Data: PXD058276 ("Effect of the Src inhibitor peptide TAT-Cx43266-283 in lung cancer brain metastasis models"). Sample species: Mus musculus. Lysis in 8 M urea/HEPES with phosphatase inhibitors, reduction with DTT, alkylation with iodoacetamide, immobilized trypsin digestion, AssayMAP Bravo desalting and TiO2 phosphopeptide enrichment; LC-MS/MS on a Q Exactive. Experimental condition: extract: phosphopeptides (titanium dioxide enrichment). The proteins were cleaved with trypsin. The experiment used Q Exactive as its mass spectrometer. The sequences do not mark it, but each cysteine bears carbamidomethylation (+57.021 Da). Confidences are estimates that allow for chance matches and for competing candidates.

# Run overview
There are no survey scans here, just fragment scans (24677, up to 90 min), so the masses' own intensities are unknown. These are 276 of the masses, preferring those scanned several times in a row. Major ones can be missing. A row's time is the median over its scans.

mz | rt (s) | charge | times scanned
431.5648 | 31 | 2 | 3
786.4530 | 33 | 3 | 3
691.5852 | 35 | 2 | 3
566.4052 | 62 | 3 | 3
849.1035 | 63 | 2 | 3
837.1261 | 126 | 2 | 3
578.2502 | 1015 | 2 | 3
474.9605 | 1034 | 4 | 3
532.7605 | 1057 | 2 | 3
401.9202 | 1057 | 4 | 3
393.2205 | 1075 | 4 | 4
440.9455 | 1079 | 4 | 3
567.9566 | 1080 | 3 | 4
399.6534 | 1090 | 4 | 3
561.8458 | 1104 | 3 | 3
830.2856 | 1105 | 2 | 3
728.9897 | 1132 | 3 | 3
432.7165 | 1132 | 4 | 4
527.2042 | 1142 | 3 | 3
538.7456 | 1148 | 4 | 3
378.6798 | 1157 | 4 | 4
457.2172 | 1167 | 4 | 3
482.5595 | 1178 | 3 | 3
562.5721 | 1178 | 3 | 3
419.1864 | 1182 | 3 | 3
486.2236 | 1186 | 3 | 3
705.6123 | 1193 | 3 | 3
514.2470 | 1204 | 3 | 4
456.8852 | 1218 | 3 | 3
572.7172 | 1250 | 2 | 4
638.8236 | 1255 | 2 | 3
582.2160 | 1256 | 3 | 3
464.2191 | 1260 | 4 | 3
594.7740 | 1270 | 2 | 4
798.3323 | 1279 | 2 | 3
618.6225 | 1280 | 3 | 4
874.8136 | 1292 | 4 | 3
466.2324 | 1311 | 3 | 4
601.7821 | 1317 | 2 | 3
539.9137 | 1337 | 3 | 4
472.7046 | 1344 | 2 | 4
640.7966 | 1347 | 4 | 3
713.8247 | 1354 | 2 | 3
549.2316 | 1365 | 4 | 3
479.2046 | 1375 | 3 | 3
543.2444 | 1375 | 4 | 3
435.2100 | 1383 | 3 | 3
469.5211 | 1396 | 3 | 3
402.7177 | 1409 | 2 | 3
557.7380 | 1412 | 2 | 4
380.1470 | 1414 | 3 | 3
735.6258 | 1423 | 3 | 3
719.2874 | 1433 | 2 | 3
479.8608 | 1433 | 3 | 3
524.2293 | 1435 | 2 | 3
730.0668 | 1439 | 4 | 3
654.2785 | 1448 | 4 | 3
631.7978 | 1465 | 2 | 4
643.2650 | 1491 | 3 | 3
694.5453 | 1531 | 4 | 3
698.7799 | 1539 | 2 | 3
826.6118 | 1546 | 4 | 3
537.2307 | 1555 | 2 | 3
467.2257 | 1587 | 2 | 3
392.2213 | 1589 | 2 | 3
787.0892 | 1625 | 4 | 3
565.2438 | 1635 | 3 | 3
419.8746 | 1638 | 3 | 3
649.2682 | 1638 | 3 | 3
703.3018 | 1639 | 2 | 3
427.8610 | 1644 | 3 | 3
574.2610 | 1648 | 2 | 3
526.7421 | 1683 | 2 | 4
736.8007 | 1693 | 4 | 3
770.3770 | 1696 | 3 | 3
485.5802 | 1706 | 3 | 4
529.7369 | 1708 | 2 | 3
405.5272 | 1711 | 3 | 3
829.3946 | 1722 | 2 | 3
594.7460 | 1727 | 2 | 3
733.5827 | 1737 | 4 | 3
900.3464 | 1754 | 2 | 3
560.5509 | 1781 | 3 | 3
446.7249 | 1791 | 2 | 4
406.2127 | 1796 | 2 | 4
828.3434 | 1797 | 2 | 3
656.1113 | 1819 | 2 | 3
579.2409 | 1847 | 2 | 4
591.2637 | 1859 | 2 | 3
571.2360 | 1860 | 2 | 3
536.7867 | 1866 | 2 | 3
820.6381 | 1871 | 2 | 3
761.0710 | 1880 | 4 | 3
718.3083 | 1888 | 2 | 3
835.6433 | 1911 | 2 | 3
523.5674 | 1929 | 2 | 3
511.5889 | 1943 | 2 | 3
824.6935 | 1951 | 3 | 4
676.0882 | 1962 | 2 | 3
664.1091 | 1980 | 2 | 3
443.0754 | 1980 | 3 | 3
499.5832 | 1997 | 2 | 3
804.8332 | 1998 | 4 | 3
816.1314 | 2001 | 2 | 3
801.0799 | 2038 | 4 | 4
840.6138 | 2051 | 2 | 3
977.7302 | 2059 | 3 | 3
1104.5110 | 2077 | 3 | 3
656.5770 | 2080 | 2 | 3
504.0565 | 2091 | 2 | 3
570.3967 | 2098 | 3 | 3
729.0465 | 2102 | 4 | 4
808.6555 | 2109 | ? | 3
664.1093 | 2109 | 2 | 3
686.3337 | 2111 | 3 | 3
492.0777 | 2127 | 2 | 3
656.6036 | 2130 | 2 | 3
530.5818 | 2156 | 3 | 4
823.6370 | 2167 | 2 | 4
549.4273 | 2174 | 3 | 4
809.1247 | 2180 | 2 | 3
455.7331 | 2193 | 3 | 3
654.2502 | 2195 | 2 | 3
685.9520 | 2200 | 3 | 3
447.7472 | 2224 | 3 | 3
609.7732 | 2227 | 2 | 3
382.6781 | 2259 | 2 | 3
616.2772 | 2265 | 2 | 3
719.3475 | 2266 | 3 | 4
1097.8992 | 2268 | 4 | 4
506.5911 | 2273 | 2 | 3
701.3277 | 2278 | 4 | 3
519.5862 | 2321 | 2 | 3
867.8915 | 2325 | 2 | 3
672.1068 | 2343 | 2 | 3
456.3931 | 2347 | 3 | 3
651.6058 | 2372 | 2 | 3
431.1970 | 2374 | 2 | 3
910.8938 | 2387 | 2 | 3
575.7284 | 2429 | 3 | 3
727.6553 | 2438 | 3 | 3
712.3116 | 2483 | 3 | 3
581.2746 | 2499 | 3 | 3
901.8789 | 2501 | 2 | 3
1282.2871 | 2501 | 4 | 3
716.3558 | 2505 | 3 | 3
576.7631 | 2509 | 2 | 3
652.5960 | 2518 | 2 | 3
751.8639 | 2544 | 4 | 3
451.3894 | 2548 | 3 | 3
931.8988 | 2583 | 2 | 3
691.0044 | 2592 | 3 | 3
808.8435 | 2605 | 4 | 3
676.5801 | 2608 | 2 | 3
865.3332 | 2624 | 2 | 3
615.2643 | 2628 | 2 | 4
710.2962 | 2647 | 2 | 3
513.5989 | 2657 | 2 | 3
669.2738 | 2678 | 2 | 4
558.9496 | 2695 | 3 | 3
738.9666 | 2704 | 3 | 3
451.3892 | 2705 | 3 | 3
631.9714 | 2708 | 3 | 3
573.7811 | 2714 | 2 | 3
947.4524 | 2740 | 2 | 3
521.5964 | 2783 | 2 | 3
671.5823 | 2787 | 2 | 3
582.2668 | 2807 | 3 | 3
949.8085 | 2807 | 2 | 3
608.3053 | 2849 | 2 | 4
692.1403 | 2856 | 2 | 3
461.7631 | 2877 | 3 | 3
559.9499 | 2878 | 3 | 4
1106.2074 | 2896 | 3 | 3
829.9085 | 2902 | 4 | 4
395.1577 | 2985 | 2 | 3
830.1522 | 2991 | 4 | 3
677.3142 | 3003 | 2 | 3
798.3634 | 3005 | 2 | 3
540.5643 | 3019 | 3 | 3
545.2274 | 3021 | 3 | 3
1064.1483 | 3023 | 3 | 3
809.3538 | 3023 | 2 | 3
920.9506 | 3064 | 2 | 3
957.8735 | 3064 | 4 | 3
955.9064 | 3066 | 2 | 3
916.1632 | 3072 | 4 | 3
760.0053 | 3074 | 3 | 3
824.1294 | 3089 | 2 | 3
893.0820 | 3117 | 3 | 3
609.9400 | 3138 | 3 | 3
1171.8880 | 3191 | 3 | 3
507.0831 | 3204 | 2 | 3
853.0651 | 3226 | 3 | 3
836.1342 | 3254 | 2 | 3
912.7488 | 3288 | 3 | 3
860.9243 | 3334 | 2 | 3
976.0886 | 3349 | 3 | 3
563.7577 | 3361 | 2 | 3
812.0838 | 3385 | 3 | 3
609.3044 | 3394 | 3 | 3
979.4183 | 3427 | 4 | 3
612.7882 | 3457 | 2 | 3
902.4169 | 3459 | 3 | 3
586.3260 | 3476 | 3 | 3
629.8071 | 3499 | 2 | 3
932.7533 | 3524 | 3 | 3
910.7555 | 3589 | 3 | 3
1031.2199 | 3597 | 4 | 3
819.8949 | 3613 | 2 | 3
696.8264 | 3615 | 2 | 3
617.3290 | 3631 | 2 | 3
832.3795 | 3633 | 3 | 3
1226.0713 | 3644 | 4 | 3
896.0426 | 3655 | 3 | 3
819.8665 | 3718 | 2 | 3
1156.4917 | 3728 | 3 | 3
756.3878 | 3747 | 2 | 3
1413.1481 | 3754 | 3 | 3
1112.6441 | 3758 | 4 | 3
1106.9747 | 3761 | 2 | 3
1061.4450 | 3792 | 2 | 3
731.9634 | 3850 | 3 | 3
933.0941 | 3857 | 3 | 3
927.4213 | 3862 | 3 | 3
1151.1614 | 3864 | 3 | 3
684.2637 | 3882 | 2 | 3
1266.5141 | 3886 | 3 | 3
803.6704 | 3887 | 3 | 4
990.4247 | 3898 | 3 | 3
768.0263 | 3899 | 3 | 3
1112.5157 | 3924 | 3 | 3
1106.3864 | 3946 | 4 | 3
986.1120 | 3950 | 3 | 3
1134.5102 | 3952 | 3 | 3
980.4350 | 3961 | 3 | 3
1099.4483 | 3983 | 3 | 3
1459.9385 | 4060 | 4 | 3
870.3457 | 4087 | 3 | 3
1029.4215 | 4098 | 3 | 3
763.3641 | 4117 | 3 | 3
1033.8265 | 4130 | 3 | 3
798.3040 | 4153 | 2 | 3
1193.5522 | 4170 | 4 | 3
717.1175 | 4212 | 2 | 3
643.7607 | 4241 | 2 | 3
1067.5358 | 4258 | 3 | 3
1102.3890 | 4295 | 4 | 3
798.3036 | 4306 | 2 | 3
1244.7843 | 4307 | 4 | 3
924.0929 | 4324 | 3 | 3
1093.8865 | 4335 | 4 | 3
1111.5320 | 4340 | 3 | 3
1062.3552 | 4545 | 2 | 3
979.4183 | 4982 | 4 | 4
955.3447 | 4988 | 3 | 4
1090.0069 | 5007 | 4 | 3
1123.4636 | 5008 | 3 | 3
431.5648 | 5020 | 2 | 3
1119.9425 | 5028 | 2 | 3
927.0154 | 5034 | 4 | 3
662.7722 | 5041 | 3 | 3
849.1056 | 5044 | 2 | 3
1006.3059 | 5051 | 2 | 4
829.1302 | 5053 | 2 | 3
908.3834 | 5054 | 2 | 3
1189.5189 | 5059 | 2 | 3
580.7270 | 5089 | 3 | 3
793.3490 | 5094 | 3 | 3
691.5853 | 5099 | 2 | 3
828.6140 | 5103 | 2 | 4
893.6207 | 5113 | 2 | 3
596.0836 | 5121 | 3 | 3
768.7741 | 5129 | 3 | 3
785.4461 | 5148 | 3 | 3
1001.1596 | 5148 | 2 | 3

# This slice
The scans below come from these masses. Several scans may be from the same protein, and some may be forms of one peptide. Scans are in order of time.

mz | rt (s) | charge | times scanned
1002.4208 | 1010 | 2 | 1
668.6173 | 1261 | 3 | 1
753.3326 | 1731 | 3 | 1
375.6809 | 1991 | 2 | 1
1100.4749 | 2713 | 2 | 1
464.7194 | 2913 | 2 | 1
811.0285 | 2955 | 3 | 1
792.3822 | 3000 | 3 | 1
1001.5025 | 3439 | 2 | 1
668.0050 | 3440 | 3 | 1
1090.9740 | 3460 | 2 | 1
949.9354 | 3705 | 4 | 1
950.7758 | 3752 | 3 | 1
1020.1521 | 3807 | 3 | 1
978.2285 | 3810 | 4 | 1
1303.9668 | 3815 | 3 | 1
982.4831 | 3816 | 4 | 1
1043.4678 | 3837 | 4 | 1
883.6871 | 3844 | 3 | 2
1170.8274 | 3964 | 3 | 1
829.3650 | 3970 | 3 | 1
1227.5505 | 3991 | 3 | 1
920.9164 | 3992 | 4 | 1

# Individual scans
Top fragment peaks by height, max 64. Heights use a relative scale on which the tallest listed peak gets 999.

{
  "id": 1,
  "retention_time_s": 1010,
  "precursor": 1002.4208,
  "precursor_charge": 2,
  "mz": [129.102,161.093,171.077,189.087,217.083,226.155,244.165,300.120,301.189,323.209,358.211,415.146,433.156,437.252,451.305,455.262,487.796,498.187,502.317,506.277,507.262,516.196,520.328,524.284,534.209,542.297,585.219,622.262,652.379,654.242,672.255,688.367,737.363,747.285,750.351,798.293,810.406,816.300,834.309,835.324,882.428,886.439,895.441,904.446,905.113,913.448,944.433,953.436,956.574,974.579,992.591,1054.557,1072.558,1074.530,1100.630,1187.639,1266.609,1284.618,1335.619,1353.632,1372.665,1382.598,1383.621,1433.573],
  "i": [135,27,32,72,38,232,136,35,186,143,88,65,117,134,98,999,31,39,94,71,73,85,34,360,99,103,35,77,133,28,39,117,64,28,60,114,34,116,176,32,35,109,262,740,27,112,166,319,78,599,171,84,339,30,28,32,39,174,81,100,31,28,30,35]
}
Ranking: {"TSEDTSSGS(+79.97)PPKKS(+79.97)PGGPK": "90%", "TSEDTSS(+79.97)GSPPKKS(+79.97)PGGPK": "5%"}
Same sequence; the site is what is uncertain.
Protein: Apoptosis inhibitor 5 (Api5, O35841)
Fragment ions, assuming the first: y5+ (455.262) | y10-H3PO4+ (974.579) | y6-H3PO4+ (524.284) | y10+ (1072.558) | parent-H3PO4++ (953.436) | y2-H2O+ (226.155) | y3+ (301.189) | b9-H3PO4+ (834.309) | b13-H3PO4+ (1284.618) | internal PPK (323.209) | y2+ (244.165) | y1-H2O+ (129.102) | y7-H3PO4+ (652.379) | b4+ (433.156) | b5+ (534.209) | internal PPKK (451.305) | y4+ (358.211) | b5-H2O+ (516.196) | y10-H2O+ (1054.557) | y6+ (622.262) | b2+ (189.087) | b4-H2O+ (415.146) | y15-H3PO4++ (737.363) | y7+ (750.351) | internal SE (217.083) | b3-H2O+ (300.120) | b2-H2O+ (171.077) | y14-H3PO4+ (1372.665) | y10-H3PO4++ (487.796) | y13+ (1383.621) | b13+ (1382.598) | b8-H2O+ (747.285) | a2+ (161.093)

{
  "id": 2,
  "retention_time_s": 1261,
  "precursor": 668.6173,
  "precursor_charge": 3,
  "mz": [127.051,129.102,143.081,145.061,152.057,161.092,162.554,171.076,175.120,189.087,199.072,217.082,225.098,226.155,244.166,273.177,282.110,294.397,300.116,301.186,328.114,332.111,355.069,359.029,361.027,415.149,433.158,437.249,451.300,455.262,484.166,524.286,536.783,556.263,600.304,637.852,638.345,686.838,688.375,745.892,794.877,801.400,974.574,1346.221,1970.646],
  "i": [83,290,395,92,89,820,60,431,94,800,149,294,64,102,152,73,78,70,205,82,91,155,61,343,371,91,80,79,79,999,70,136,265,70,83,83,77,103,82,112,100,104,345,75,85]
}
Same neutral mass as scan 1, at another charge, but 4 min later. Recurring here: that scan's b2+, b4+, y2+, y3+ and y5+.
Ranking: {"TSEDTSSGS(+79.97)PPKKS(+79.97)PGGPK": "60%", "TSEDTS(+79.97)SGSPPKKS(+79.97)PGGPK": "20%", "TSEDTSS(+79.97)GSPPKKS(+79.97)PGGPK": "20%"}
Same sequence; the site is what is uncertain.
Protein: Apoptosis inhibitor 5 (Api5, O35841)
Fragment ions, assuming the first: y5+ (455.262) | a2+ (161.092) | b2+ (189.087) | b2-H2O+ (171.076) | y10-H3PO4+ (974.574) | internal SE (217.082) | y1-H2O+ (129.102) | y10++ (536.783) | b3-H2O+ (300.116) | internal SED (332.111) | y2+ (244.166) | internal SE-H2O (199.072) | y6-H3PO4+ (524.286) | y14-H3PO4++ (686.838) | y2-H2O+ (226.155) | y16-H3PO4++ (794.877) | internal SG (145.061) | b4-H2O+ (415.149) | internal SG-H2O (127.051) | y3+ (301.186) | b4+ (433.158) | internal PPKK (451.300)

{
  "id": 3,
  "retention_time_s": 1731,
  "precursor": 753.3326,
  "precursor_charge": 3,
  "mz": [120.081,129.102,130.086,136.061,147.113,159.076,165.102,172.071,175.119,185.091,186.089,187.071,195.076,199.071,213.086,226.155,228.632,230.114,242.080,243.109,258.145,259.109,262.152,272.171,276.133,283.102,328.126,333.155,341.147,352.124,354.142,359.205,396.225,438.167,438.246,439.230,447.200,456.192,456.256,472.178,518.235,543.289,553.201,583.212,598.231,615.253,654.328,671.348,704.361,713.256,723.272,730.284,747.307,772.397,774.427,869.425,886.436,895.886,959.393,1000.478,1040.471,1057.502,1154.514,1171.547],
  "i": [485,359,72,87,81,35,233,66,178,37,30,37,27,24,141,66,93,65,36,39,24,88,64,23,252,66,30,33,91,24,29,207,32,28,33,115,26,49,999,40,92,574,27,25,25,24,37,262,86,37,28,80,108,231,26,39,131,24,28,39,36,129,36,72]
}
Ranking: {"FQGNANDPDQNGNNTQSPPSR": "99%"}
Protein: Cortactin-binding protein 2 (Cttnbp2, B9EJA2)
Fragment ions: y4+ (456.256) | y5+ (543.289) | immonium F (120.081) | y6+ (671.348) | b2+ (276.133) | y7+ (772.397) | y3+ (359.205) | y1+ (175.119) | internal DP (213.086) | y8+ (886.436) | y10+ (1057.502) | y4-NH3+ (439.230) | b7+ (747.307) | y4++ (228.632) | b5+ (518.235) | internal PDQ (341.147) | b2-NH3+ (259.109) | b7-NH3+ (730.284) | y11+ (1171.547) | internal GN (172.071) | internal TQ (230.114) | y2+ (262.152) | internal QN (243.109) | y9+ (1000.478) | internal SP (185.091) | y6-NH3+ (654.328) | y10-NH3+ (1040.471) | y11-NH3+ (1154.514) | b3+ (333.155) | y4-H2O+ (438.246) | internal QG (186.089) | b9+ (959.393) | b4+ (447.200) | b6-NH3+ (615.253)

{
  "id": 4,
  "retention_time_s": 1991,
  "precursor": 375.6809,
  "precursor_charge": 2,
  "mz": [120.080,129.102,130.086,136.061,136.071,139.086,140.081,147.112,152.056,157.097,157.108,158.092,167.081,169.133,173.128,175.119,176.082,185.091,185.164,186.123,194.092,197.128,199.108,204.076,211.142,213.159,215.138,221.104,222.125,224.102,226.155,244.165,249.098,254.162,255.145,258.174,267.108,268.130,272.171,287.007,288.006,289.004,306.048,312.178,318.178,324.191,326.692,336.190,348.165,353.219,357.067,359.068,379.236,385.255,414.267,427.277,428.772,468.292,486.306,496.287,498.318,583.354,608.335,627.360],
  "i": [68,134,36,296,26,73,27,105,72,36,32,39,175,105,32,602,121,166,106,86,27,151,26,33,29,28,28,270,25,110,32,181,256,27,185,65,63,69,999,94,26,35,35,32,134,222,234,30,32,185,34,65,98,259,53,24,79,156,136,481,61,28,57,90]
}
Ranking: {"KS(+79.97)PGGPK": "85%", "something else": "15%"}
Protein: Apoptosis inhibitor 5 (Api5, O35841)
Fragment ions: parent-H3PO4++ (326.692) | y2+ (244.165) | y1-H2O+ (129.102) | y1+ (147.112) | y1-NH3+ (130.086) | y2-H2O+ (226.155)

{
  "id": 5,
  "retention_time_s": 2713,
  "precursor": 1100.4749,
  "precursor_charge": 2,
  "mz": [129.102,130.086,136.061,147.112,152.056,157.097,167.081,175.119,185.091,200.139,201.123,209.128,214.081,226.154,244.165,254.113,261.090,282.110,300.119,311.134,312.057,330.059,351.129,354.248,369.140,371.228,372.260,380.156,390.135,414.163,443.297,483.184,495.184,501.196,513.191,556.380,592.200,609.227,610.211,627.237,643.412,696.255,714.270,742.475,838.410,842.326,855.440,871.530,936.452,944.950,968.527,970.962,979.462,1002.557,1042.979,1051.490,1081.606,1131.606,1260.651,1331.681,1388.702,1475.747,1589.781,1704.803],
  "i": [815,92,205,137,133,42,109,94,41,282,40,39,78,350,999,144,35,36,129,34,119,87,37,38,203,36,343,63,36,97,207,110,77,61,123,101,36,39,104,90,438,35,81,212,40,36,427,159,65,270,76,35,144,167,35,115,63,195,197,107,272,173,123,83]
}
Ranking: {"SGS(+79.97)PSDNSGAEEMEVSLAKPK": "98%"}
Protein: RAC-alpha serine/threonine-protein kinase (Akt1, P31750)
Fragment ions: y2+ (244.165) | y1-H2O+ (129.102) | y6+ (643.412) | y2-H2O+ (226.154) | y3+ (372.260) | internal AK (200.139) | y13+ (1388.702) | y18++ (944.950) | y7+ (742.475) | y4+ (443.297) | y11+ (1260.651) | y10+ (1131.606) | y14+ (1475.747) | y9+ (1002.557) | y8+ (871.530) | y19-H3PO4++ (979.462) | y1+ (147.112) | internal PSD (300.119) | y15+ (1589.781) | b6-H3PO4+ (513.191) | b3+ (312.057) | parent-H3PO4++ (1051.490) | internal PS-H2O (167.081) | y12+ (1331.681) | y5+ (556.380) | internal PSDN (414.163) | y1-NH3+ (130.086) | b7-H3PO4+ (627.237) | y16+ (1704.803) | b8-H3PO4+ (714.270) | b3-H3PO4+ (214.081) | internal PSDNS (501.196) | internal PS-CO (157.097) | internal PS (185.091) | internal SL (201.123) | y3-H2O+ (354.248) | internal EEM (390.135) | internal PSD-H2O (282.110) | internal VSLA (371.228) | b10-H3PO4+ (842.326) | internal EM (261.090) | b4-H3PO4+ (311.134)

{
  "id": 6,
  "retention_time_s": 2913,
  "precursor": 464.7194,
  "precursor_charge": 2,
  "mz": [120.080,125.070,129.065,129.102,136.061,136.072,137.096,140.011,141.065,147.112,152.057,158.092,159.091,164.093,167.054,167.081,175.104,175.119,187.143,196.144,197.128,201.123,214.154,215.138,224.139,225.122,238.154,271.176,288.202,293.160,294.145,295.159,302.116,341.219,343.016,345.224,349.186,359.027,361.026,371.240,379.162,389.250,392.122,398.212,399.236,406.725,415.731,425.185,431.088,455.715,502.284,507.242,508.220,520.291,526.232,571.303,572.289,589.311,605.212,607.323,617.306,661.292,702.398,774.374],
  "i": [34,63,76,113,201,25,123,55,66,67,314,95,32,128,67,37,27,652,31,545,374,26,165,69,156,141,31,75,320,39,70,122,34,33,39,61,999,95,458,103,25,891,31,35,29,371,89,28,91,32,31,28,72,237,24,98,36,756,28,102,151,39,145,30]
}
Ranking: {"QLS(+79.97)MTLR": "99%"}
Protein: Cyclin-dependent kinase 16 (Cdk16, Q04735)
Fragment ions: y3+ (389.250) | y5-H3PO4+ (589.311) | y1+ (175.119) | internal TL-H2O (197.128) | y2+ (288.202) | y4+ (520.291) | a2+ (214.154) | b2-H2O+ (224.139) | y6-H3PO4+ (702.398) | b2-NH3+ (225.122) | y5-H3PO4++ (295.159) | y3-H2O+ (371.240) | y1-NH3+ (158.092) | parent-H3PO4++ (415.731) | y2-NH3+ (271.176) | internal TL (215.138) | parent-H2O++ (455.715) | internal TL-CO (187.143) | y4-H2O+ (502.284) | b3-NH3+ (392.122)

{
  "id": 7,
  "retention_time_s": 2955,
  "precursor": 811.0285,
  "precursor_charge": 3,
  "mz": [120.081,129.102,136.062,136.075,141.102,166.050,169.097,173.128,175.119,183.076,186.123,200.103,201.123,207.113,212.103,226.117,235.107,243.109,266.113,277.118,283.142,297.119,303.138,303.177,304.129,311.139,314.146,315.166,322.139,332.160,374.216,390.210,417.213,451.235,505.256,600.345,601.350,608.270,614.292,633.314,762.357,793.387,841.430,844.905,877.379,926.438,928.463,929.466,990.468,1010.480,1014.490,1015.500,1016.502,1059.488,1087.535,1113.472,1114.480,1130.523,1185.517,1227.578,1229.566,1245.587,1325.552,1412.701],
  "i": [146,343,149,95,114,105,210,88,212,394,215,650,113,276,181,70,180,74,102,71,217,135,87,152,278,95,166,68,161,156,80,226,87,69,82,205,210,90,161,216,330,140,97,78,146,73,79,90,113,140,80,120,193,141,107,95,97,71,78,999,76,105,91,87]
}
Ranking: {"AQNPAYFEGKPAS(+79.97)LDEGAMAGAR": "99%"}
Protein: IQ motif and SEC7 domain-containing protein 2 (Iqsec2, Q5DU25)
Fragment ions: y13-H3PO4+ (1227.578) | b2+ (200.103) | b2-NH3+ (183.076) | y8+ (762.357) | internal AY-CO (207.113) | internal NPA (283.142) | y7+ (633.314) | internal GK (186.123) | y1+ (175.119) | internal PA (169.097) | internal NP (212.103) | internal AY (235.107) | b3+ (314.146) | y13-H3PO4++ (614.292) | internal PAY (332.160) | y3+ (303.177) | immonium F (120.081) | y9+ (877.379) | y20-H3PO4++ (1010.480) | b3-NH3+ (297.119) | internal PA-CO (141.102) | y10+ (990.468) | immonium Y (136.075) | internal YF (311.139) | y13+ (1325.552) | internal PAYFE (608.270) | y15-H3PO4+ (1412.701) | y5+ (505.256) | y4+ (374.216) | y17-H3PO4++ (844.905) | internal QN (243.109) | y18-H3PO4++ (926.438) | y12-H3PO4+ (1130.523) | internal FE (277.118) | internal EGK (315.166)

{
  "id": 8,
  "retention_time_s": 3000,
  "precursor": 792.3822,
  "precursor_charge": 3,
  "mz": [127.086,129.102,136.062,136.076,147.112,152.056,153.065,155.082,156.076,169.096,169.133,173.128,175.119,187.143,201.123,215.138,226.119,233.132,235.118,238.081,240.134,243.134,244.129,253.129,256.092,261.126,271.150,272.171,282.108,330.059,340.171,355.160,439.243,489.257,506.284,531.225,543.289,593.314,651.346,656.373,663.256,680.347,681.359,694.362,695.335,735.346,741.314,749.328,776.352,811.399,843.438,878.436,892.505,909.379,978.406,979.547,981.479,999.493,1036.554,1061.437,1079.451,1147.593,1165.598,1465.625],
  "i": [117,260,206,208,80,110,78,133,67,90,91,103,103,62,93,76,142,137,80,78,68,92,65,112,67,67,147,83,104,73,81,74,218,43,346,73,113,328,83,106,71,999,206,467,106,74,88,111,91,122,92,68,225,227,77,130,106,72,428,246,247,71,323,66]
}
Ranking: {"RNS(+79.97)VGSLDSTIEGSVISSPRPH": "95%"}
Protein: IQ motif and SEC7 domain-containing protein 2 (Iqsec2, Q5DU25)
Fragment ions: y6+ (680.347) | y10+ (1036.554) | y4+ (506.284) | y5+ (593.314) | y11+ (1165.598) | b10-H2O+ (1079.451) | b8+ (909.379) | y8+ (892.505) | b4-H3PO4+ (439.243) | y13-H2O++ (681.359) | b2+ (271.150) | internal VGS-H2O (226.119) | b8-H3PO4+ (811.399) | y2+ (253.129) | internal SL-CO (173.128) | internal SL (201.123) | internal IE (243.134) | b7-H2O+ (776.352) | b3-H3PO4+ (340.171) | y2-H2O+ (235.118) | b9-H2O+ (978.406) | internal TI (215.138) | b10-H3PO4+ (999.493) | b6-H2O+ (663.256) | y11-H2O+ (1147.593) | y1+ (156.076) | b14-H2O+ (1465.625) | internal VGS (244.129) | internal TI-CO (187.143) | y4-NH3+ (489.257)

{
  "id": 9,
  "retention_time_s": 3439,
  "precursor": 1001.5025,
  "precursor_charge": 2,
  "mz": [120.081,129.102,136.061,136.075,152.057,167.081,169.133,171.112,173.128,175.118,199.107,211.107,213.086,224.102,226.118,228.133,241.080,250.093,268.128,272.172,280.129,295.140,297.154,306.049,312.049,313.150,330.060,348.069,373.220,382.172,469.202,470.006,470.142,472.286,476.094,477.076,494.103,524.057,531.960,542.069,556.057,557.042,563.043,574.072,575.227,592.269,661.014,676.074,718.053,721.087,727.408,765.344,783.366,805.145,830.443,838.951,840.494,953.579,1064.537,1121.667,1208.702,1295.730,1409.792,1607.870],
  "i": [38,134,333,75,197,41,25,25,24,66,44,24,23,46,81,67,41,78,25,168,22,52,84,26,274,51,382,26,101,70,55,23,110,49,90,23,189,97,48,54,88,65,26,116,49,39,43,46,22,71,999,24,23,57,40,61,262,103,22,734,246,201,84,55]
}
Ranking: {"LNS(+79.97)PTNSSPALLPSAVTPR": "99%"}
Protein: Regulator of cell cycle RGCC (Rgcc, Q9DBX1)
Fragment ions: y7+ (727.408) | y11+ (1121.667) | y8+ (840.494) | y12+ (1208.702) | y13+ (1295.730) | y2+ (272.172) | y9+ (953.579) | y3+ (373.220) | y14+ (1409.792) | b3-H3PO4+ (297.154) | b2+ (228.133) | y1+ (175.118) | y17-H3PO4++ (838.951) | y16+ (1607.870) | internal PTN-H2O (295.140) | internal PTN (313.150) | b5-H2O+ (575.227) | y4+ (472.286) | internal PT (199.107) | internal AV (171.112) | b2-NH3+ (211.107) | b8-H3PO4+ (783.366) | b11-H3PO4+ (1064.537)

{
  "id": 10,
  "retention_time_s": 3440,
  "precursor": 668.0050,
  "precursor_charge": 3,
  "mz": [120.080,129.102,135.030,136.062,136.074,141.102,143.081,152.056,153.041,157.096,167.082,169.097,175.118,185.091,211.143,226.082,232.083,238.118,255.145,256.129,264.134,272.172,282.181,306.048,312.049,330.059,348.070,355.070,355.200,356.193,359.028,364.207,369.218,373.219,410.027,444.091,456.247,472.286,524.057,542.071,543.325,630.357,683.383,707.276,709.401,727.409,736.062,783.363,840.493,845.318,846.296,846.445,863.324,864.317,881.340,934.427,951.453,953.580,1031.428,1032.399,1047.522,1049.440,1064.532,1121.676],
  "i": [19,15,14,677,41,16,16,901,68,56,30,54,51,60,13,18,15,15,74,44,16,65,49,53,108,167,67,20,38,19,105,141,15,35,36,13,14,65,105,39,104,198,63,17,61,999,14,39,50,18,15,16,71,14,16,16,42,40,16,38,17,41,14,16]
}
Same neutral mass as scan 9, at another charge and at about the same time. Recurring here: scan 9's y1+, y2+, y3+, y4+, y7+, y8+, y9+ and y11+.
Ranking: {"LNS(+79.97)PTNSSPALLPSAVTPR": "75%", "LNSPT(+79.97)NSSPALLPSAVTPR": "10%", "LNSPTNSS(+79.97)PALLPSAVTPR": "10%", "LNSPTNS(+79.97)SPALLPSAVTPR": "5%"}
Same sequence; the site is what is uncertain.
Protein: Regulator of cell cycle RGCC (Rgcc, Q9DBX1)
Fragment ions, assuming the first: y7+ (727.409) | y6+ (630.357) | y7++ (364.207) | y5+ (543.325) | y2-NH3+ (255.145) | b8-H2O+ (863.324) | y2+ (272.172) | y4+ (472.286) | y7-H2O+ (709.401) | internal SP (185.091) | internal SP-CO (157.096) | internal PA (169.097) | y1+ (175.118) | y8+ (840.493) | internal PAL (282.181) | internal SPA (256.129) | b10-H3PO4+ (951.453) | y9+ (953.580) | b8-H3PO4+ (783.363) | y7-H2O++ (355.200) | b10-NH3+ (1032.399) | y3+ (373.219) | internal SP-H2O (167.082) | y3-NH3+ (356.193) | b6+ (707.276) | internal PA-CO (141.102) | b10-H2O+ (1031.428) | b8+ (881.340) | y11+ (1121.676) | internal SPA-H2O (238.118) | b8-NH3+ (864.317) | internal PSAVT (456.247) | b11-H3PO4+ (1064.532) | internal LP (211.143)

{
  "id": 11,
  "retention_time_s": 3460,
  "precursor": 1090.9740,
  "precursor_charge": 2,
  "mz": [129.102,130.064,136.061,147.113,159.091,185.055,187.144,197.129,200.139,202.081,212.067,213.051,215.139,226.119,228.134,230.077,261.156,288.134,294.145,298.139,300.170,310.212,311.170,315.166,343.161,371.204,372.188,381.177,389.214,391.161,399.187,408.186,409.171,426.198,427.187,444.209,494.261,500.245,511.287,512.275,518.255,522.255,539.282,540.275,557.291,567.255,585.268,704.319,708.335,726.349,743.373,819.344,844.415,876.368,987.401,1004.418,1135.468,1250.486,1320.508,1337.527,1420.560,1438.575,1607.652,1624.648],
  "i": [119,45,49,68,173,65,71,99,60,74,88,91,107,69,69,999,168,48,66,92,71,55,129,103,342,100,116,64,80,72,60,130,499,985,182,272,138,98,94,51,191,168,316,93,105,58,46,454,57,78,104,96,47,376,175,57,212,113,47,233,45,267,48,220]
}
Ranking: {"DNLTLWTSDMQGDGEEQNK": "99%"}
Protein: 14-3-3 protein epsilon (Ywhae, P62259)
Fragment ions: b2+ (230.077) | b4-H2O+ (426.198) | y6+ (704.319) | y8+ (876.368) | b3+ (343.161) | b5-H2O+ (539.282) | b4+ (444.209) | y13+ (1438.575) | y12+ (1337.527) | y14+ (1624.648) | y10+ (1135.468) | y4+ (518.255) | b4-NH3+ (427.187) | y9-NH3+ (987.401) | immonium W (159.091) | y2+ (261.156) | y1-H2O+ (129.102) | y3-NH3+ (372.188) | y11+ (1250.486) | internal LT (215.139) | b5+ (557.291) | b6+ (743.373) | a3+ (315.166) | y3-H2O+ (371.204) | internal LT-H2O (197.129) | y4-H2O+ (500.245) | y7+ (819.344) | b2-NH3+ (213.051) | b2-H2O+ (212.067) | y3+ (389.214) | b6-NH3+ (726.349) | a2+ (202.081) | internal LT-CO (187.144) | internal LW (300.170) | internal NL (228.134) | y1+ (147.113) | internal NL-CO (200.139) | y9+ (1004.418) | internal WT (288.134) | y12-NH3+ (1320.508) | b7+ (844.415) | y13-H2O+ (1420.560)

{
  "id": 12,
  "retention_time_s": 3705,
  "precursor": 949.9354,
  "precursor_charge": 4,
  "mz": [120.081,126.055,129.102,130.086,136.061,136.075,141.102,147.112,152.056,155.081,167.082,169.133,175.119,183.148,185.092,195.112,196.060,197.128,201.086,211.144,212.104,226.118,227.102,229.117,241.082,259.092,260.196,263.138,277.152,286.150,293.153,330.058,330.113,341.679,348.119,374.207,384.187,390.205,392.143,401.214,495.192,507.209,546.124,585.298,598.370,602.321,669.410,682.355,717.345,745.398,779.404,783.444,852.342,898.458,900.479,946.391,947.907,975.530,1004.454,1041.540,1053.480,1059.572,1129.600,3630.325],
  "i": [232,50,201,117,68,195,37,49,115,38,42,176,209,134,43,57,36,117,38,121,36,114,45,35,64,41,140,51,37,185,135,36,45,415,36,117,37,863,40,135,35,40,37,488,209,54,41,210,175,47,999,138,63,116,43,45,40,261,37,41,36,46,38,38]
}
Ranking: {"RESKEQQEDSSATS(+79.97)FSDLPLYLDDPVPPPSPER": "20%", "RESKEQQEDSS(+79.97)ATSFSDLPLYLDDPVPPPSPER": "20%", "RESKEQQEDS(+79.97)SATSFSDLPLYLDDPVPPPSPER": "15%", "RESKEQQEDSSATSFS(+79.97)DLPLYLDDPVPPPSPER": "15%", "something else": "30%"}
Same sequence; the site is what is uncertain.
Protein: IQ motif and SEC7 domain-containing protein 2 (Iqsec2, Q5DU25), if the peptide is right
Fragment ions, assuming the first: y7+ (779.404) | y7++ (390.205) | y5+ (585.298) | y6++ (341.679) | y9+ (975.530) | immonium F (120.081) | y6+ (682.355) | y1+ (175.119) | immonium Y (136.075) | b2+ (286.150) | internal PV-CO (169.133) | internal PLYLDD (717.345) | y3+ (401.214) | y5++ (293.153) | internal LP-CO (183.148) | internal LP (211.144) | internal PLY (374.207) | internal PV (197.128) | internal PP (195.112) | internal PLYLD (602.321) | internal PE (227.102) | internal PS (185.092) | internal PS-H2O (167.082) | internal YLDD (507.209) | b17-H3PO4++ (947.907) | y3-NH3+ (384.187) | b18-H3PO4++ (1004.454) | internal LY (277.152) | internal DL (229.117)

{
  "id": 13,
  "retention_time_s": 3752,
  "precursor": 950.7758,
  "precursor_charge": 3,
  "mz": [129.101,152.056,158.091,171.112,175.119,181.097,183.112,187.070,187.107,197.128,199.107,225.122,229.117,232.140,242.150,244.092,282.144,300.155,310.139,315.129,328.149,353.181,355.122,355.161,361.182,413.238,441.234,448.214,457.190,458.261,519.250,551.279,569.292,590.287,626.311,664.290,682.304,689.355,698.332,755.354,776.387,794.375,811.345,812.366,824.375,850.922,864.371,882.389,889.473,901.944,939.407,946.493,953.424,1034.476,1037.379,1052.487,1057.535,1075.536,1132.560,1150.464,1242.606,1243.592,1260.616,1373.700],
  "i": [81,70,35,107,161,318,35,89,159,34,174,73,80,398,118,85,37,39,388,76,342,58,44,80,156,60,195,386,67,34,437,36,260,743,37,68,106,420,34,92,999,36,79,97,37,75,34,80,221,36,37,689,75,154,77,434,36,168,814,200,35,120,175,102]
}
Ranking: {"VEGS(+79.97)PTEEAGLPTELQGEGLSVAASEGR": "95%", "VEGSPT(+79.97)EEAGLPTELQGEGLSVAASEGR": "5%"}
Same sequence; the site is what is uncertain.
Protein: Lipopolysaccharide-responsive and beige-like anchor protein (Lrba, E9Q3Y4)
Fragment ions, assuming the first: y8+ (776.387) | y12+ (1132.560) | y6+ (590.287) | y10+ (946.493) | y5+ (519.250) | b11-H3PO4+ (1052.487) | y7+ (689.355) | y2+ (232.140) | internal PTE-H2O (310.139) | y4+ (448.214) | internal PTE (328.149) | y3++ (181.097) | internal PTELQ (569.292) | y9+ (889.473) | b11+ (1150.464) | internal LPTE (441.234) | y13+ (1260.616) | internal PT (199.107) | y11+ (1075.536) | y1+ (175.119) | internal SV (187.107) | y3+ (361.182) | y13-NH3+ (1243.592) | internal LQ (242.150) | internal GL (171.112) | b7-H3PO4+ (682.304) | y14+ (1373.700) | internal EG (187.070) | internal GEG (244.092) | b2+ (229.117) | b9-H3PO4+ (882.389) | b4-H3PO4+ (355.161) | b8-H3PO4+ (811.345) | b10+ (1037.379) | internal QGE (315.129) | y17++ (850.922) | internal PTEE (457.190) | internal EGL (300.155) | internal PTELQG (626.311) | internal EGL-H2O (282.144) | b10-H3PO4+ (939.407) | y11-H2O+ (1057.535) | y13-H2O+ (1242.606) | y1-NH3+ (158.091)

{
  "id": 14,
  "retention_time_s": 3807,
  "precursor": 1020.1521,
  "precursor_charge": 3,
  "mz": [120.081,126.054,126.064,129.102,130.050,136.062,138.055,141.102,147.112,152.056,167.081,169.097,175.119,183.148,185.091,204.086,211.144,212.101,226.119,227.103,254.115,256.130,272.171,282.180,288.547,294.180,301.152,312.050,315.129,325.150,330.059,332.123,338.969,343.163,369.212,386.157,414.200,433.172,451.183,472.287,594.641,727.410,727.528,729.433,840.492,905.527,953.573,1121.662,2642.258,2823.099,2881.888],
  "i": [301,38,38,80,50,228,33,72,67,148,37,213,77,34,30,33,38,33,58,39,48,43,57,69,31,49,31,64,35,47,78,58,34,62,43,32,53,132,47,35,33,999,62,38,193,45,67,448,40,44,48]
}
Ranking: {"DSFTFSDEKLNS(+79.97)PTNSSPALLPSAVTPR": "45%", "DSFTFSDEKLNSPTNSS(+79.97)PALLPSAVTPR": "35%", "DSFTFSDEKLNSPTNS(+79.97)SPALLPSAVTPR": "5%", "something else": "15%"}
Same sequence; the site is what is uncertain.
Protein: Regulator of cell cycle RGCC (Rgcc, Q9DBX1)
Fragment ions, assuming the first: y7+ (727.410) | y11+ (1121.662) | immonium F (120.081) | internal PA (169.097) | y8+ (840.492) | b4-H2O+ (433.172) | y1+ (175.119) | internal PA-CO (141.102) | internal PAL (282.180) | y9+ (953.573) | internal SSPA (343.163) | b3-H2O+ (332.123) | y2+ (272.171) | b4+ (451.183) | internal SPA (256.130) | internal SPAL (369.212) | internal LP (211.144) | internal SP-H2O (167.081) | y4+ (472.287) | internal LP-CO (183.148) | internal SP (185.091)

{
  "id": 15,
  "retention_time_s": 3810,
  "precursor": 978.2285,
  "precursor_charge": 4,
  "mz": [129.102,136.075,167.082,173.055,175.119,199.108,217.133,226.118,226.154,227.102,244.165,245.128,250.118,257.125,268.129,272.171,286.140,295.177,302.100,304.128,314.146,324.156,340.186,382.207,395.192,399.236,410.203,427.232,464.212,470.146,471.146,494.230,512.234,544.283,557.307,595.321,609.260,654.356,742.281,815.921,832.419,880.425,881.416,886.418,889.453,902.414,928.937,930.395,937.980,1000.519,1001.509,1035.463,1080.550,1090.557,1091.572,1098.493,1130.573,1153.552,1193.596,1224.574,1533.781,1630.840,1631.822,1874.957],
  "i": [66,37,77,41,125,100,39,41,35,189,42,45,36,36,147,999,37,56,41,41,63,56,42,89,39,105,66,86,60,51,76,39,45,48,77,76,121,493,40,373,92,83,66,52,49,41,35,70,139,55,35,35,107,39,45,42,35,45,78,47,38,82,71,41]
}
Ranking: {"AGQGIPAPPEAS(+79.97)PTAVPEPSTPFPPVLASGMSHPPPTSR": "80%", "AGQGIPAPPEASPT(+79.97)AVPEPSTPFPPVLASGMSHPPPTSR": "5%"}
Same sequence; the site is what is uncertain.
Protein: UV excision repair protein RAD23 homolog A (Rad23a, P54726)
Fragment ions, assuming the first: y6+ (654.356) | y16++ (815.921) | internal PST-H2O (268.129) | y18++ (937.980) | y1+ (175.119) | y21++ (1080.550) | a5+ (399.236) | b5+ (427.232) | y16+ (1630.840) | y23++ (1193.596) | y5+ (557.307) | b7+ (595.321) | b5-NH3+ (410.203) | b4+ (314.146) | internal PPE (324.156) | y17++ (889.453) | y16+++ (544.283) | y12+ (1224.574) | y2-NH3+ (245.128) | y11+ (1153.552) | internal PEPST (512.234) | y18+ (1874.957) | internal APPE (395.192) | y15+ (1533.781) | internal PST (286.140) | b3+ (257.125)

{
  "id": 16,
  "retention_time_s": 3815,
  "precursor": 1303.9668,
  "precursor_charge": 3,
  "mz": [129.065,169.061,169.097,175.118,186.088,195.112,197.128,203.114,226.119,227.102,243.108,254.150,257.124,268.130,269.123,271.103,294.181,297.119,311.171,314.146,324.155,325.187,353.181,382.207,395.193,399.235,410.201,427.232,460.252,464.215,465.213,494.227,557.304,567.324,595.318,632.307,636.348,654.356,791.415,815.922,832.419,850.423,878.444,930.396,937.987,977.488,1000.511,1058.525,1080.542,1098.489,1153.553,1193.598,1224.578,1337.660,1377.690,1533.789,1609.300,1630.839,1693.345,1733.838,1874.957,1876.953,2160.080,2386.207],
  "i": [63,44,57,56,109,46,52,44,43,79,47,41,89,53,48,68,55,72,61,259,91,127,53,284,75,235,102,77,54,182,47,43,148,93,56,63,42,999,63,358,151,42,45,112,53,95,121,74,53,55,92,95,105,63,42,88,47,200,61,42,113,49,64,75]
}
Ranking: {"AGQGIPAPPEAS(+79.97)PTAVPEPSTPFPPVLASGMSHPPPTSR": "98%"}
Protein: UV excision repair protein RAD23 homolog A (Rad23a, P54726)
Fragment ions: y6+ (654.356) | y16++ (815.922) | b4+ (314.146) | a5+ (399.235) | y16+ (1630.839) | y5+ (557.304) | y18+ (1874.957) | internal GQ (186.088) | y12+ (1224.578) | b5-NH3+ (410.201) | y23++ (1193.598) | a7+ (567.324) | y11+ (1153.553) | internal PPE (324.155) | b3+ (257.124) | y15+ (1533.789) | internal PE (227.102) | b5+ (427.232) | y23+ (2386.207) | internal APPE (395.193) | b12-H3PO4+ (1058.525) | b4-NH3+ (297.119) | y21+ (2160.080) | y7+ (791.415) | y13+ (1337.660) | b2+ (129.065) | y34-H3PO4++ (1693.345) | internal PA (169.097) | y1+ (175.118) | b7+ (595.318) | internal PPV (294.181) | y4+ (460.252) | y21++ (1080.542) | y18++ (937.987) | internal VP (197.128) | internal GQG (243.108) | y32-H3PO4++ (1609.300) | internal PP (195.112) | y8+ (878.444) | y34-NH3++ (1733.838) | y6-H2O+ (636.348) | y27++ (1377.690)

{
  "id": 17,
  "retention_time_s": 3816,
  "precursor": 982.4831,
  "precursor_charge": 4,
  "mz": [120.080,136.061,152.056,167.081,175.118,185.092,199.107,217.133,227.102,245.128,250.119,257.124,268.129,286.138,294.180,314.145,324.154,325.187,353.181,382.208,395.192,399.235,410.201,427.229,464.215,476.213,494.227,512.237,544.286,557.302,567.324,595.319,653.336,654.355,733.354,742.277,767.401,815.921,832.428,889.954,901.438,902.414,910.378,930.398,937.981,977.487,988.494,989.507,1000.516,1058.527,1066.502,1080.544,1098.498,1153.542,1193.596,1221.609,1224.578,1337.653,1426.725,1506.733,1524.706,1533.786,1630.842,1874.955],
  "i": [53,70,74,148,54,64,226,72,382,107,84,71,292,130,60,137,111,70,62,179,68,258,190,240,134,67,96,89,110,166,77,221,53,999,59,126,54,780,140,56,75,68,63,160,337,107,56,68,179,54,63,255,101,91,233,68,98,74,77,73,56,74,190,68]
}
Ranking: {"AGQGIPAPPEAS(+79.97)P(+15.99)TAVPEPSTPFPPVLASGMSHPPPTSR with an M+1 precursor": "50%", "AGQGIPAPPEAS(+79.97)PTAVP(+15.99)EPSTPFPPVLASGMSHPPPTSR with an M+1 precursor": "35%", "something else": "15%"}
Same sequence; the site is what is uncertain.
Protein: UV excision repair protein RAD23 homolog A (Rad23a, P54726)
Fragment ions, assuming the first: y6+ (654.355) | y16++ (815.921) | internal PE (227.102) | y18++ (937.981) | internal P(+15.99)TA-H2O (268.129) | a5+ (399.235) | y21++ (1080.544) | b5+ (427.229) | y23++ (1193.596) | internal TP (199.107) | b7+ (595.319) | b5-NH3+ (410.201) | y16+ (1630.842) | y5+ (557.302) | internal PS-H2O (167.081) | b4+ (314.145) | internal P(+15.99)TA (286.138) | internal PPE (324.154) | y16+++ (544.286) | y2-NH3+ (245.128) | y12+ (1224.578) | y11+ (1153.542) | internal PEPST (512.237) | a7+ (567.324) | b10-NH3+ (901.438) | y13+ (1337.653) | y15+ (1533.786) | b3+ (257.124) | b11+ (989.507) | y18+ (1874.955) | internal APPE (395.192) | internal PS (185.092) | y10+ (1066.502) | internal PPV (294.180) | y19++ (988.494) | y1+ (175.118) | y15++ (767.401) | b12-H3PO4+ (1058.527) | immonium F (120.080)

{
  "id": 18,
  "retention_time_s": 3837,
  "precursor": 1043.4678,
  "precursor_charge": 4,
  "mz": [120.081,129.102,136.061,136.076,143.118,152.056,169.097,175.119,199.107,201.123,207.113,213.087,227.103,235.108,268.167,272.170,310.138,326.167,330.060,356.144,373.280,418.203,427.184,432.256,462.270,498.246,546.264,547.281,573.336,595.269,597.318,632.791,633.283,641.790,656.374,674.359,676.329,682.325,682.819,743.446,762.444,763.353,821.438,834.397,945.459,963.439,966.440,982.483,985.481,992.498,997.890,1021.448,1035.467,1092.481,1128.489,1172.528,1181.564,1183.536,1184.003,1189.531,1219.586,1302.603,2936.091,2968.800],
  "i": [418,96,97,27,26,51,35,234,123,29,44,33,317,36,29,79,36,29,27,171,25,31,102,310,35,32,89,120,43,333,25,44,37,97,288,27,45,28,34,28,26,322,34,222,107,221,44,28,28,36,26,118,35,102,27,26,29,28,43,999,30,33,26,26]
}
Ranking: {"VAPPPPALT(+79.97)PDSQTVDSSCKT(+79.97)PEVSFLPEEASEDTGVR": "15%", "VAPPPPALT(+79.97)PDSQTVDSSCKTPEVS(+79.97)FLPEEASEDTGVR": "10%", "VAPPPPALT(+79.97)PDSQTVDSS(+79.97)CKTPEVSFLPEEASEDTGVR": "5%", "VAPPPPALT(+79.97)PDSQTVDS(+79.97)SCKTPEVSFLPEEASEDTGVR": "5%", "something else": "65%"}
Same sequence; the site is what is uncertain.
Protein: Splicing factor, arginine/serine-rich 19 (Scaf1, Q5U4C3), if the peptide is right
Fragment ions, assuming the first: y11+ (1189.531) | immonium F (120.081) | y11++ (595.269) | y7+ (763.353) | internal PE (227.103) | y4+ (432.256) | y1+ (175.119) | y8+ (834.397) | y9+ (963.439) | internal PEE (356.144) | internal PE-CO (199.107) | y5+ (547.281) | internal PEEA (427.184) | y10+ (1092.481) | y6+ (676.329) | internal SF-CO (207.113) | internal PPPPAL (573.336) | internal SF (235.108) | internal AP (169.097) | b5+ (462.270) | y12+ (1302.603) | internal PD (213.087) | internal TV (201.123) | b3+ (268.167) | b8+ (743.446) | a2+ (143.118)

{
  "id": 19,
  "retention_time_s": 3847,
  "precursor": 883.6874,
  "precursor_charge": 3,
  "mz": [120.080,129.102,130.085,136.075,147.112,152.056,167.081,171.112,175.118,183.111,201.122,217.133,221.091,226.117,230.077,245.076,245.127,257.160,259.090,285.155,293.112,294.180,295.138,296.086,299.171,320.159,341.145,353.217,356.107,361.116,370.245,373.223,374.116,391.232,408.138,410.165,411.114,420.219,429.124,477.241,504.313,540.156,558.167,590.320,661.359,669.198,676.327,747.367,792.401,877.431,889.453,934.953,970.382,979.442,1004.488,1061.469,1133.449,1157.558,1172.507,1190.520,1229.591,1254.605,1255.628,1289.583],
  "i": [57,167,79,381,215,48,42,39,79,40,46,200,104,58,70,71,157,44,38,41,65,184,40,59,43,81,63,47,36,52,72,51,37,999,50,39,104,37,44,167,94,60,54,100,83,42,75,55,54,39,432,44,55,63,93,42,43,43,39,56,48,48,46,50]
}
Ranking: {"YGVYEDENYEVES(+79.97)DDEEIPFK": "99%"}
Protein: RING finger protein 113A (Rnf113a2, Q9D7A3)
Fragment ions: y3+ (391.232) | immonium Y (136.075) | y1+ (147.112) | internal PF-CO (217.133) | y2+ (294.180) | y1-H2O+ (129.102) | internal PF (245.127) | b2+ (221.091) | y4+ (504.313) | b3+ (320.159) | y1-NH3+ (130.085) | internal ED (245.076) | internal YE (293.112) | immonium F (120.080) | y10-H3PO4+ (1190.520) | b8+ (970.382) | y3-H2O+ (373.223) | y11-H3PO4+ (1289.583) | internal YED (408.138) | b9+ (1133.449) | y9-H3PO4+ (1061.469) | y7+ (877.431) | internal EE (259.090) | internal EDE (374.116) | internal EDE-H2O (356.107)

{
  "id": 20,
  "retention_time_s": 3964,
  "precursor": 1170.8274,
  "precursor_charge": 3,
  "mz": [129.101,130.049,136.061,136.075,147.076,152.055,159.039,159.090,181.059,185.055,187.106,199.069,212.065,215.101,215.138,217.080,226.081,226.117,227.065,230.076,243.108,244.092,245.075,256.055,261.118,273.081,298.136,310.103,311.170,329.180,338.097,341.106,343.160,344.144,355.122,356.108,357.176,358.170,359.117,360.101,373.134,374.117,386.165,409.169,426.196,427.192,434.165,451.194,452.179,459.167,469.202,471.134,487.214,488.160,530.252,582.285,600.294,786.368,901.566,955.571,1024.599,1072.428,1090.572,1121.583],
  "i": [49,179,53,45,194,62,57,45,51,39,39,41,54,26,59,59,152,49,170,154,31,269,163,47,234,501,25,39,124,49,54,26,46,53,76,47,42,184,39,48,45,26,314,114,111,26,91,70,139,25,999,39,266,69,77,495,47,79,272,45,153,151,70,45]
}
Ranking: {"(+43.01)-DNLTLWTSDM(+15.99)QGDGEEQNKEALQDVEDENQ": "40%", "something else": "60%"}
Protein: 14-3-3 protein epsilon (Ywhae, P62259), if the peptide is right
Fragment ions: b4-H2O+ (469.202) | b2+ (273.081) | b5-H2O+ (582.285) | b3+ (386.165) | y2-NH3+ (244.092) | b4+ (487.214) | y2+ (261.118) | y1+ (147.076) | a3+ (358.170) | y1-NH3+ (130.049) | internal ED-H2O (227.065) | internal ED (245.075) | internal GDG (230.076) | y9-NH3+ (1072.428) | internal NLT-H2O (311.170) | b6+ (786.368) | y4-NH3+ (488.160) | internal ED-CO (217.080) | internal LT (215.138) | b1+ (159.039) | internal DVE (344.144) | internal NLT (329.180) | b5+ (600.294) | b2-NH3+ (256.055) | internal EDE-H2O (356.108) | internal QDV (343.160) | immonium W (159.090) | y3-NH3+ (373.134) | internal LQD (357.176) | internal DV-CO (187.106) | internal DEN (359.117) | y2-H2O+ (243.108) | internal DV (215.101) | internal DEN-H2O (341.106) | internal EDE (374.117) | internal DVED (459.167)

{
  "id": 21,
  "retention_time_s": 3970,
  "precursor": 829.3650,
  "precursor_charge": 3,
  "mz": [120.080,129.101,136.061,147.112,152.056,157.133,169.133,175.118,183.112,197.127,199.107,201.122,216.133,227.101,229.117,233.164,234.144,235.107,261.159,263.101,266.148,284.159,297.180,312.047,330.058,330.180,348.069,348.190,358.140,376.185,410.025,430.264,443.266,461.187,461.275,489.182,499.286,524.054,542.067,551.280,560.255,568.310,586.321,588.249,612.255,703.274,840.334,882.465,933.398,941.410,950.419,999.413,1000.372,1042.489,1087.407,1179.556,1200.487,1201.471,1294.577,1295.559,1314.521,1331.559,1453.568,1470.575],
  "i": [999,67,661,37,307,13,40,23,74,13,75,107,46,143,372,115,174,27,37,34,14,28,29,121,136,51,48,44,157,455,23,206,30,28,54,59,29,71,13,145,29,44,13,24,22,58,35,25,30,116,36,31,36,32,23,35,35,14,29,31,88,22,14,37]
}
Ranking: {"LDFLPEMMVDHCSLNSS(+79.97)PVSK": "70%", "LDFLPEMMVDHCSLNS(+79.97)SPVSK": "10%", "LDFLPEMMVDHCS(+79.97)LNSSPVSK": "10%"}
Same sequence; the site is what is uncertain.
Protein: Isoform 4 of CUGBP Elav-like family member 1 (Celf1, P28659-4)
Fragment ions, assuming the first: immonium F (120.080) | b3+ (376.185) | b2+ (229.117) | y4+ (430.264) | y2+ (234.144) | internal PEM (358.140) | internal PE (227.101) | internal FL-CO (233.164) | a2+ (201.122) | internal PE-CO (199.107) | y1-H2O+ (129.101) | internal PEMM (489.182) | internal PEMMVD (703.274) | y2-H2O+ (216.133) | b5-H2O+ (568.310) | a3+ (348.190) | internal PV-CO (169.133) | internal FL (261.159) | y1+ (147.112) | y17-H3PO4++ (950.419) | internal DF (263.101) | y17++ (999.413) | y5-H3PO4+ (499.286) | internal PVS (284.159) | internal DF-CO (235.107) | internal PEMMV (588.249) | internal PVS-H2O (266.148) | b5+ (586.321) | internal PV (197.127)

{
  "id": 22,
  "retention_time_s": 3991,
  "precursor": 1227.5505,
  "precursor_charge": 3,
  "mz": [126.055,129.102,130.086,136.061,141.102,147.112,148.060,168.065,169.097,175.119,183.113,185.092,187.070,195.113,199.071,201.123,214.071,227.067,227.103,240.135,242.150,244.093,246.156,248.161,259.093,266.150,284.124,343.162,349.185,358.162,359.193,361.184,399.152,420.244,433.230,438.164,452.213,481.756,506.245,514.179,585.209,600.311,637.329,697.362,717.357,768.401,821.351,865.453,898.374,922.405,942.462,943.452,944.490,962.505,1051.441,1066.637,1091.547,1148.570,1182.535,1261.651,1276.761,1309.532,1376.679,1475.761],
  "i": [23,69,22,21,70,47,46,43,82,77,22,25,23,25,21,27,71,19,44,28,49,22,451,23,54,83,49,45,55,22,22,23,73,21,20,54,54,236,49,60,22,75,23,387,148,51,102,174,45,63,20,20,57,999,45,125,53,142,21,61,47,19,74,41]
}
Ranking: {"APEGDDFLSLHADS(+79.97)DGEGALQVDLGEPPAPPAADAR": "70%", "APEGDDFLS(+79.97)LHADSDGEGALQVDLGEPPAPPAADAR": "20%"}
Same sequence; the site is what is uncertain.
Protein: Splicing factor, arginine/serine-rich 19 (Scaf1, Q5U4C3)
Fragment ions, assuming the first: y10+ (962.505) | y2+ (246.156) | y7+ (697.362) | y10++ (481.756) | y9+ (865.453) | y12+ (1148.570) | internal PPA (266.150) | b2+ (169.097) | y1+ (175.119) | y6+ (600.311) | y14+ (1376.679) | internal PEGD (399.152) | a2+ (141.102) | y13+ (1261.651) | internal PEGDD (514.179) | y10-H2O+ (944.490) | y7++ (349.185) | internal PPAAD (452.213) | y11+ (1091.547) | y8+ (768.401) | internal LQ (242.150) | internal PEG (284.124) | b18-H3PO4++ (898.374) | internal QVD (343.162) | internal PE (227.103) | y15+ (1475.761) | internal PAA (240.135) | internal LS (201.123) | internal PP (195.113) | internal EG (187.070) | y3+ (361.184) | b6+ (585.209) | internal LS-H2O (183.113) | internal GEG (244.093) | b11+ (1182.535) | y9++ (433.230)

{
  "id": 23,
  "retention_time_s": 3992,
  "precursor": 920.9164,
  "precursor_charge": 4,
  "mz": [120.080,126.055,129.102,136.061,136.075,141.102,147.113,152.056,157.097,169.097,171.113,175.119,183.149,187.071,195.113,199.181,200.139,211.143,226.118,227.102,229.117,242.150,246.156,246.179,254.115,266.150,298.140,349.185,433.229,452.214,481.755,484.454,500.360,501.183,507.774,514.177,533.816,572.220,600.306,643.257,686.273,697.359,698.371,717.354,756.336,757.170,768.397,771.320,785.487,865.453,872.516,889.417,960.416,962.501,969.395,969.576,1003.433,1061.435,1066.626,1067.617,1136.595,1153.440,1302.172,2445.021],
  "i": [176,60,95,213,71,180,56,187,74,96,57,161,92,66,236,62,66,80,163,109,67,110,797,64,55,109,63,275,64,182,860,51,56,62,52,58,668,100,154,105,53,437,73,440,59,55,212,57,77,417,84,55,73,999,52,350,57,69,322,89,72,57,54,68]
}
Ranking: {"APEGDDFLS(+79.97)LHADSDGEGALQVDLGEPPAPPAADAR": "55%", "APEGDDFLSLHADS(+79.97)DGEGALQVDLGEPPAPPAADAR": "35%"}
Same sequence; the site is what is uncertain.
Protein: Splicing factor, arginine/serine-rich 19 (Scaf1, Q5U4C3)
Fragment ions, assuming the first: y10+ (962.501) | y10++ (481.755) | y2+ (246.156) | y7+ (697.359) | y9+ (865.453) | y7++ (349.185) | internal PP (195.113) | y8+ (768.397) | internal PPAAD (452.214) | a2+ (141.102) | immonium F (120.080) | y1+ (175.119) | y6+ (600.306) | internal LQ (242.150) | internal PPA (266.150) | internal PE (227.102) | b2+ (169.097) | internal DL (229.117) | internal EG (187.071) | y9++ (433.229) | b3+ (298.140) | internal PEGDD (514.177) | internal LG (171.113)

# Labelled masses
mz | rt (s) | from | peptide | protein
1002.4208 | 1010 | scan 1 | TSEDTSSGS(+79.97)PPKKS(+79.97)PGGPK (site uncertain) | Api5
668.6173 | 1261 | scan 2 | TSEDTSSGS(+79.97)PPKKS(+79.97)PGGPK (site uncertain) | Api5
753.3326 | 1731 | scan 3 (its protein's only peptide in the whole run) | FQGNANDPDQNGNNTQSPPSR | Cttnbp2 (rests on one peptide)
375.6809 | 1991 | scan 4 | KS(+79.97)PGGPK | Api5
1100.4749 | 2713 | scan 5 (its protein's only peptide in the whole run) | SGS(+79.97)PSDNSGAEEMEVSLAKPK | Akt1 (rests on one peptide)
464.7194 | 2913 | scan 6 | QLS(+79.97)MTLR | Cdk16
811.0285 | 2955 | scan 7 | AQNPAYFEGKPAS(+79.97)LDEGAMAGAR | Iqsec2
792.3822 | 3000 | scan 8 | RNS(+79.97)VGSLDSTIEGSVISSPRPH | Iqsec2
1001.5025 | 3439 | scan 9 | LNS(+79.97)PTNSSPALLPSAVTPR | Rgcc
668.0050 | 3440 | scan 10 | LNS(+79.97)PTNSSPALLPSAVTPR (site uncertain) | Rgcc
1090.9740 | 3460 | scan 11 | DNLTLWTSDMQGDGEEQNK | Ywhae
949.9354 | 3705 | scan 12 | RESKEQQEDSSATS(+79.97)FSDLPLYLDDPVPPPSPER (only a guess) | Iqsec2, if the peptide is right
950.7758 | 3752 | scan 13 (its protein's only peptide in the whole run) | VEGS(+79.97)PTEEAGLPTELQGEGLSVAASEGR (site uncertain) | Lrba (rests on one peptide)
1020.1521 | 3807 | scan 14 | DSFTFSDEKLNS(+79.97)PTNSSPALLPSAVTPR (site uncertain) | Rgcc
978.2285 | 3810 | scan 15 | AGQGIPAPPEAS(+79.97)PTAVPEPSTPFPPVLASGMSHPPPTSR (site uncertain) | Rad23a
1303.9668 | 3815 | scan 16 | AGQGIPAPPEAS(+79.97)PTAVPEPSTPFPPVLASGMSHPPPTSR | Rad23a
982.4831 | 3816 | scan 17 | AGQGIPAPPEAS(+79.97)P(+15.99)TAVPEPSTPFPPVLASGMSHPPPTSR with an M+1 precursor (site uncertain) | Rad23a
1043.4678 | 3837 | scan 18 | VAPPPPALT(+79.97)PDSQTVDSSCKT(+79.97)PEVSFLPEEASEDTGVR (only a guess) | Scaf1, if the peptide is right
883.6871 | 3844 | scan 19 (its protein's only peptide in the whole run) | YGVYEDENYEVES(+79.97)DDEEIPFK | Rnf113a2 (rests on one peptide)
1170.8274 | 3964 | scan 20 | (+43.01)-DNLTLWTSDM(+15.99)QGDGEEQNKEALQDVEDENQ (only a guess) | Ywhae, if the peptide is right
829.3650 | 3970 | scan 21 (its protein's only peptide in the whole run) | LDFLPEMMVDHCSLNSS(+79.97)PVSK (site uncertain) | Celf1 (rests on one peptide)
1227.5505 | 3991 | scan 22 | APEGDDFLSLHADS(+79.97)DGEGALQVDLGEPPAPPAADAR (site uncertain) | Scaf1
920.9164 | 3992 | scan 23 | APEGDDFLS(+79.97)LHADSDGEGALQVDLGEPPAPPAADAR (site uncertain) | Scaf1

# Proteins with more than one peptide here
- Scans 1, 2 and 4: 2 peptides of Apoptosis inhibitor 5 (Api5, O35841). These scans cover residues 456-474 of its 504 residues.
- Scans 7 and 8: 2 peptides of IQ motif and SEC7 domain-containing protein 2 (Iqsec2, Q5DU25). These scans cover residues 390-412 and 1146-1167 of its 1478 residues. Scan 12 may belong here too.
- Scans 9, 10 and 14: 2 peptides of Regulator of cell cycle RGCC (Rgcc, Q9DBX1). These scans cover residues 86-113 of its 137 residues.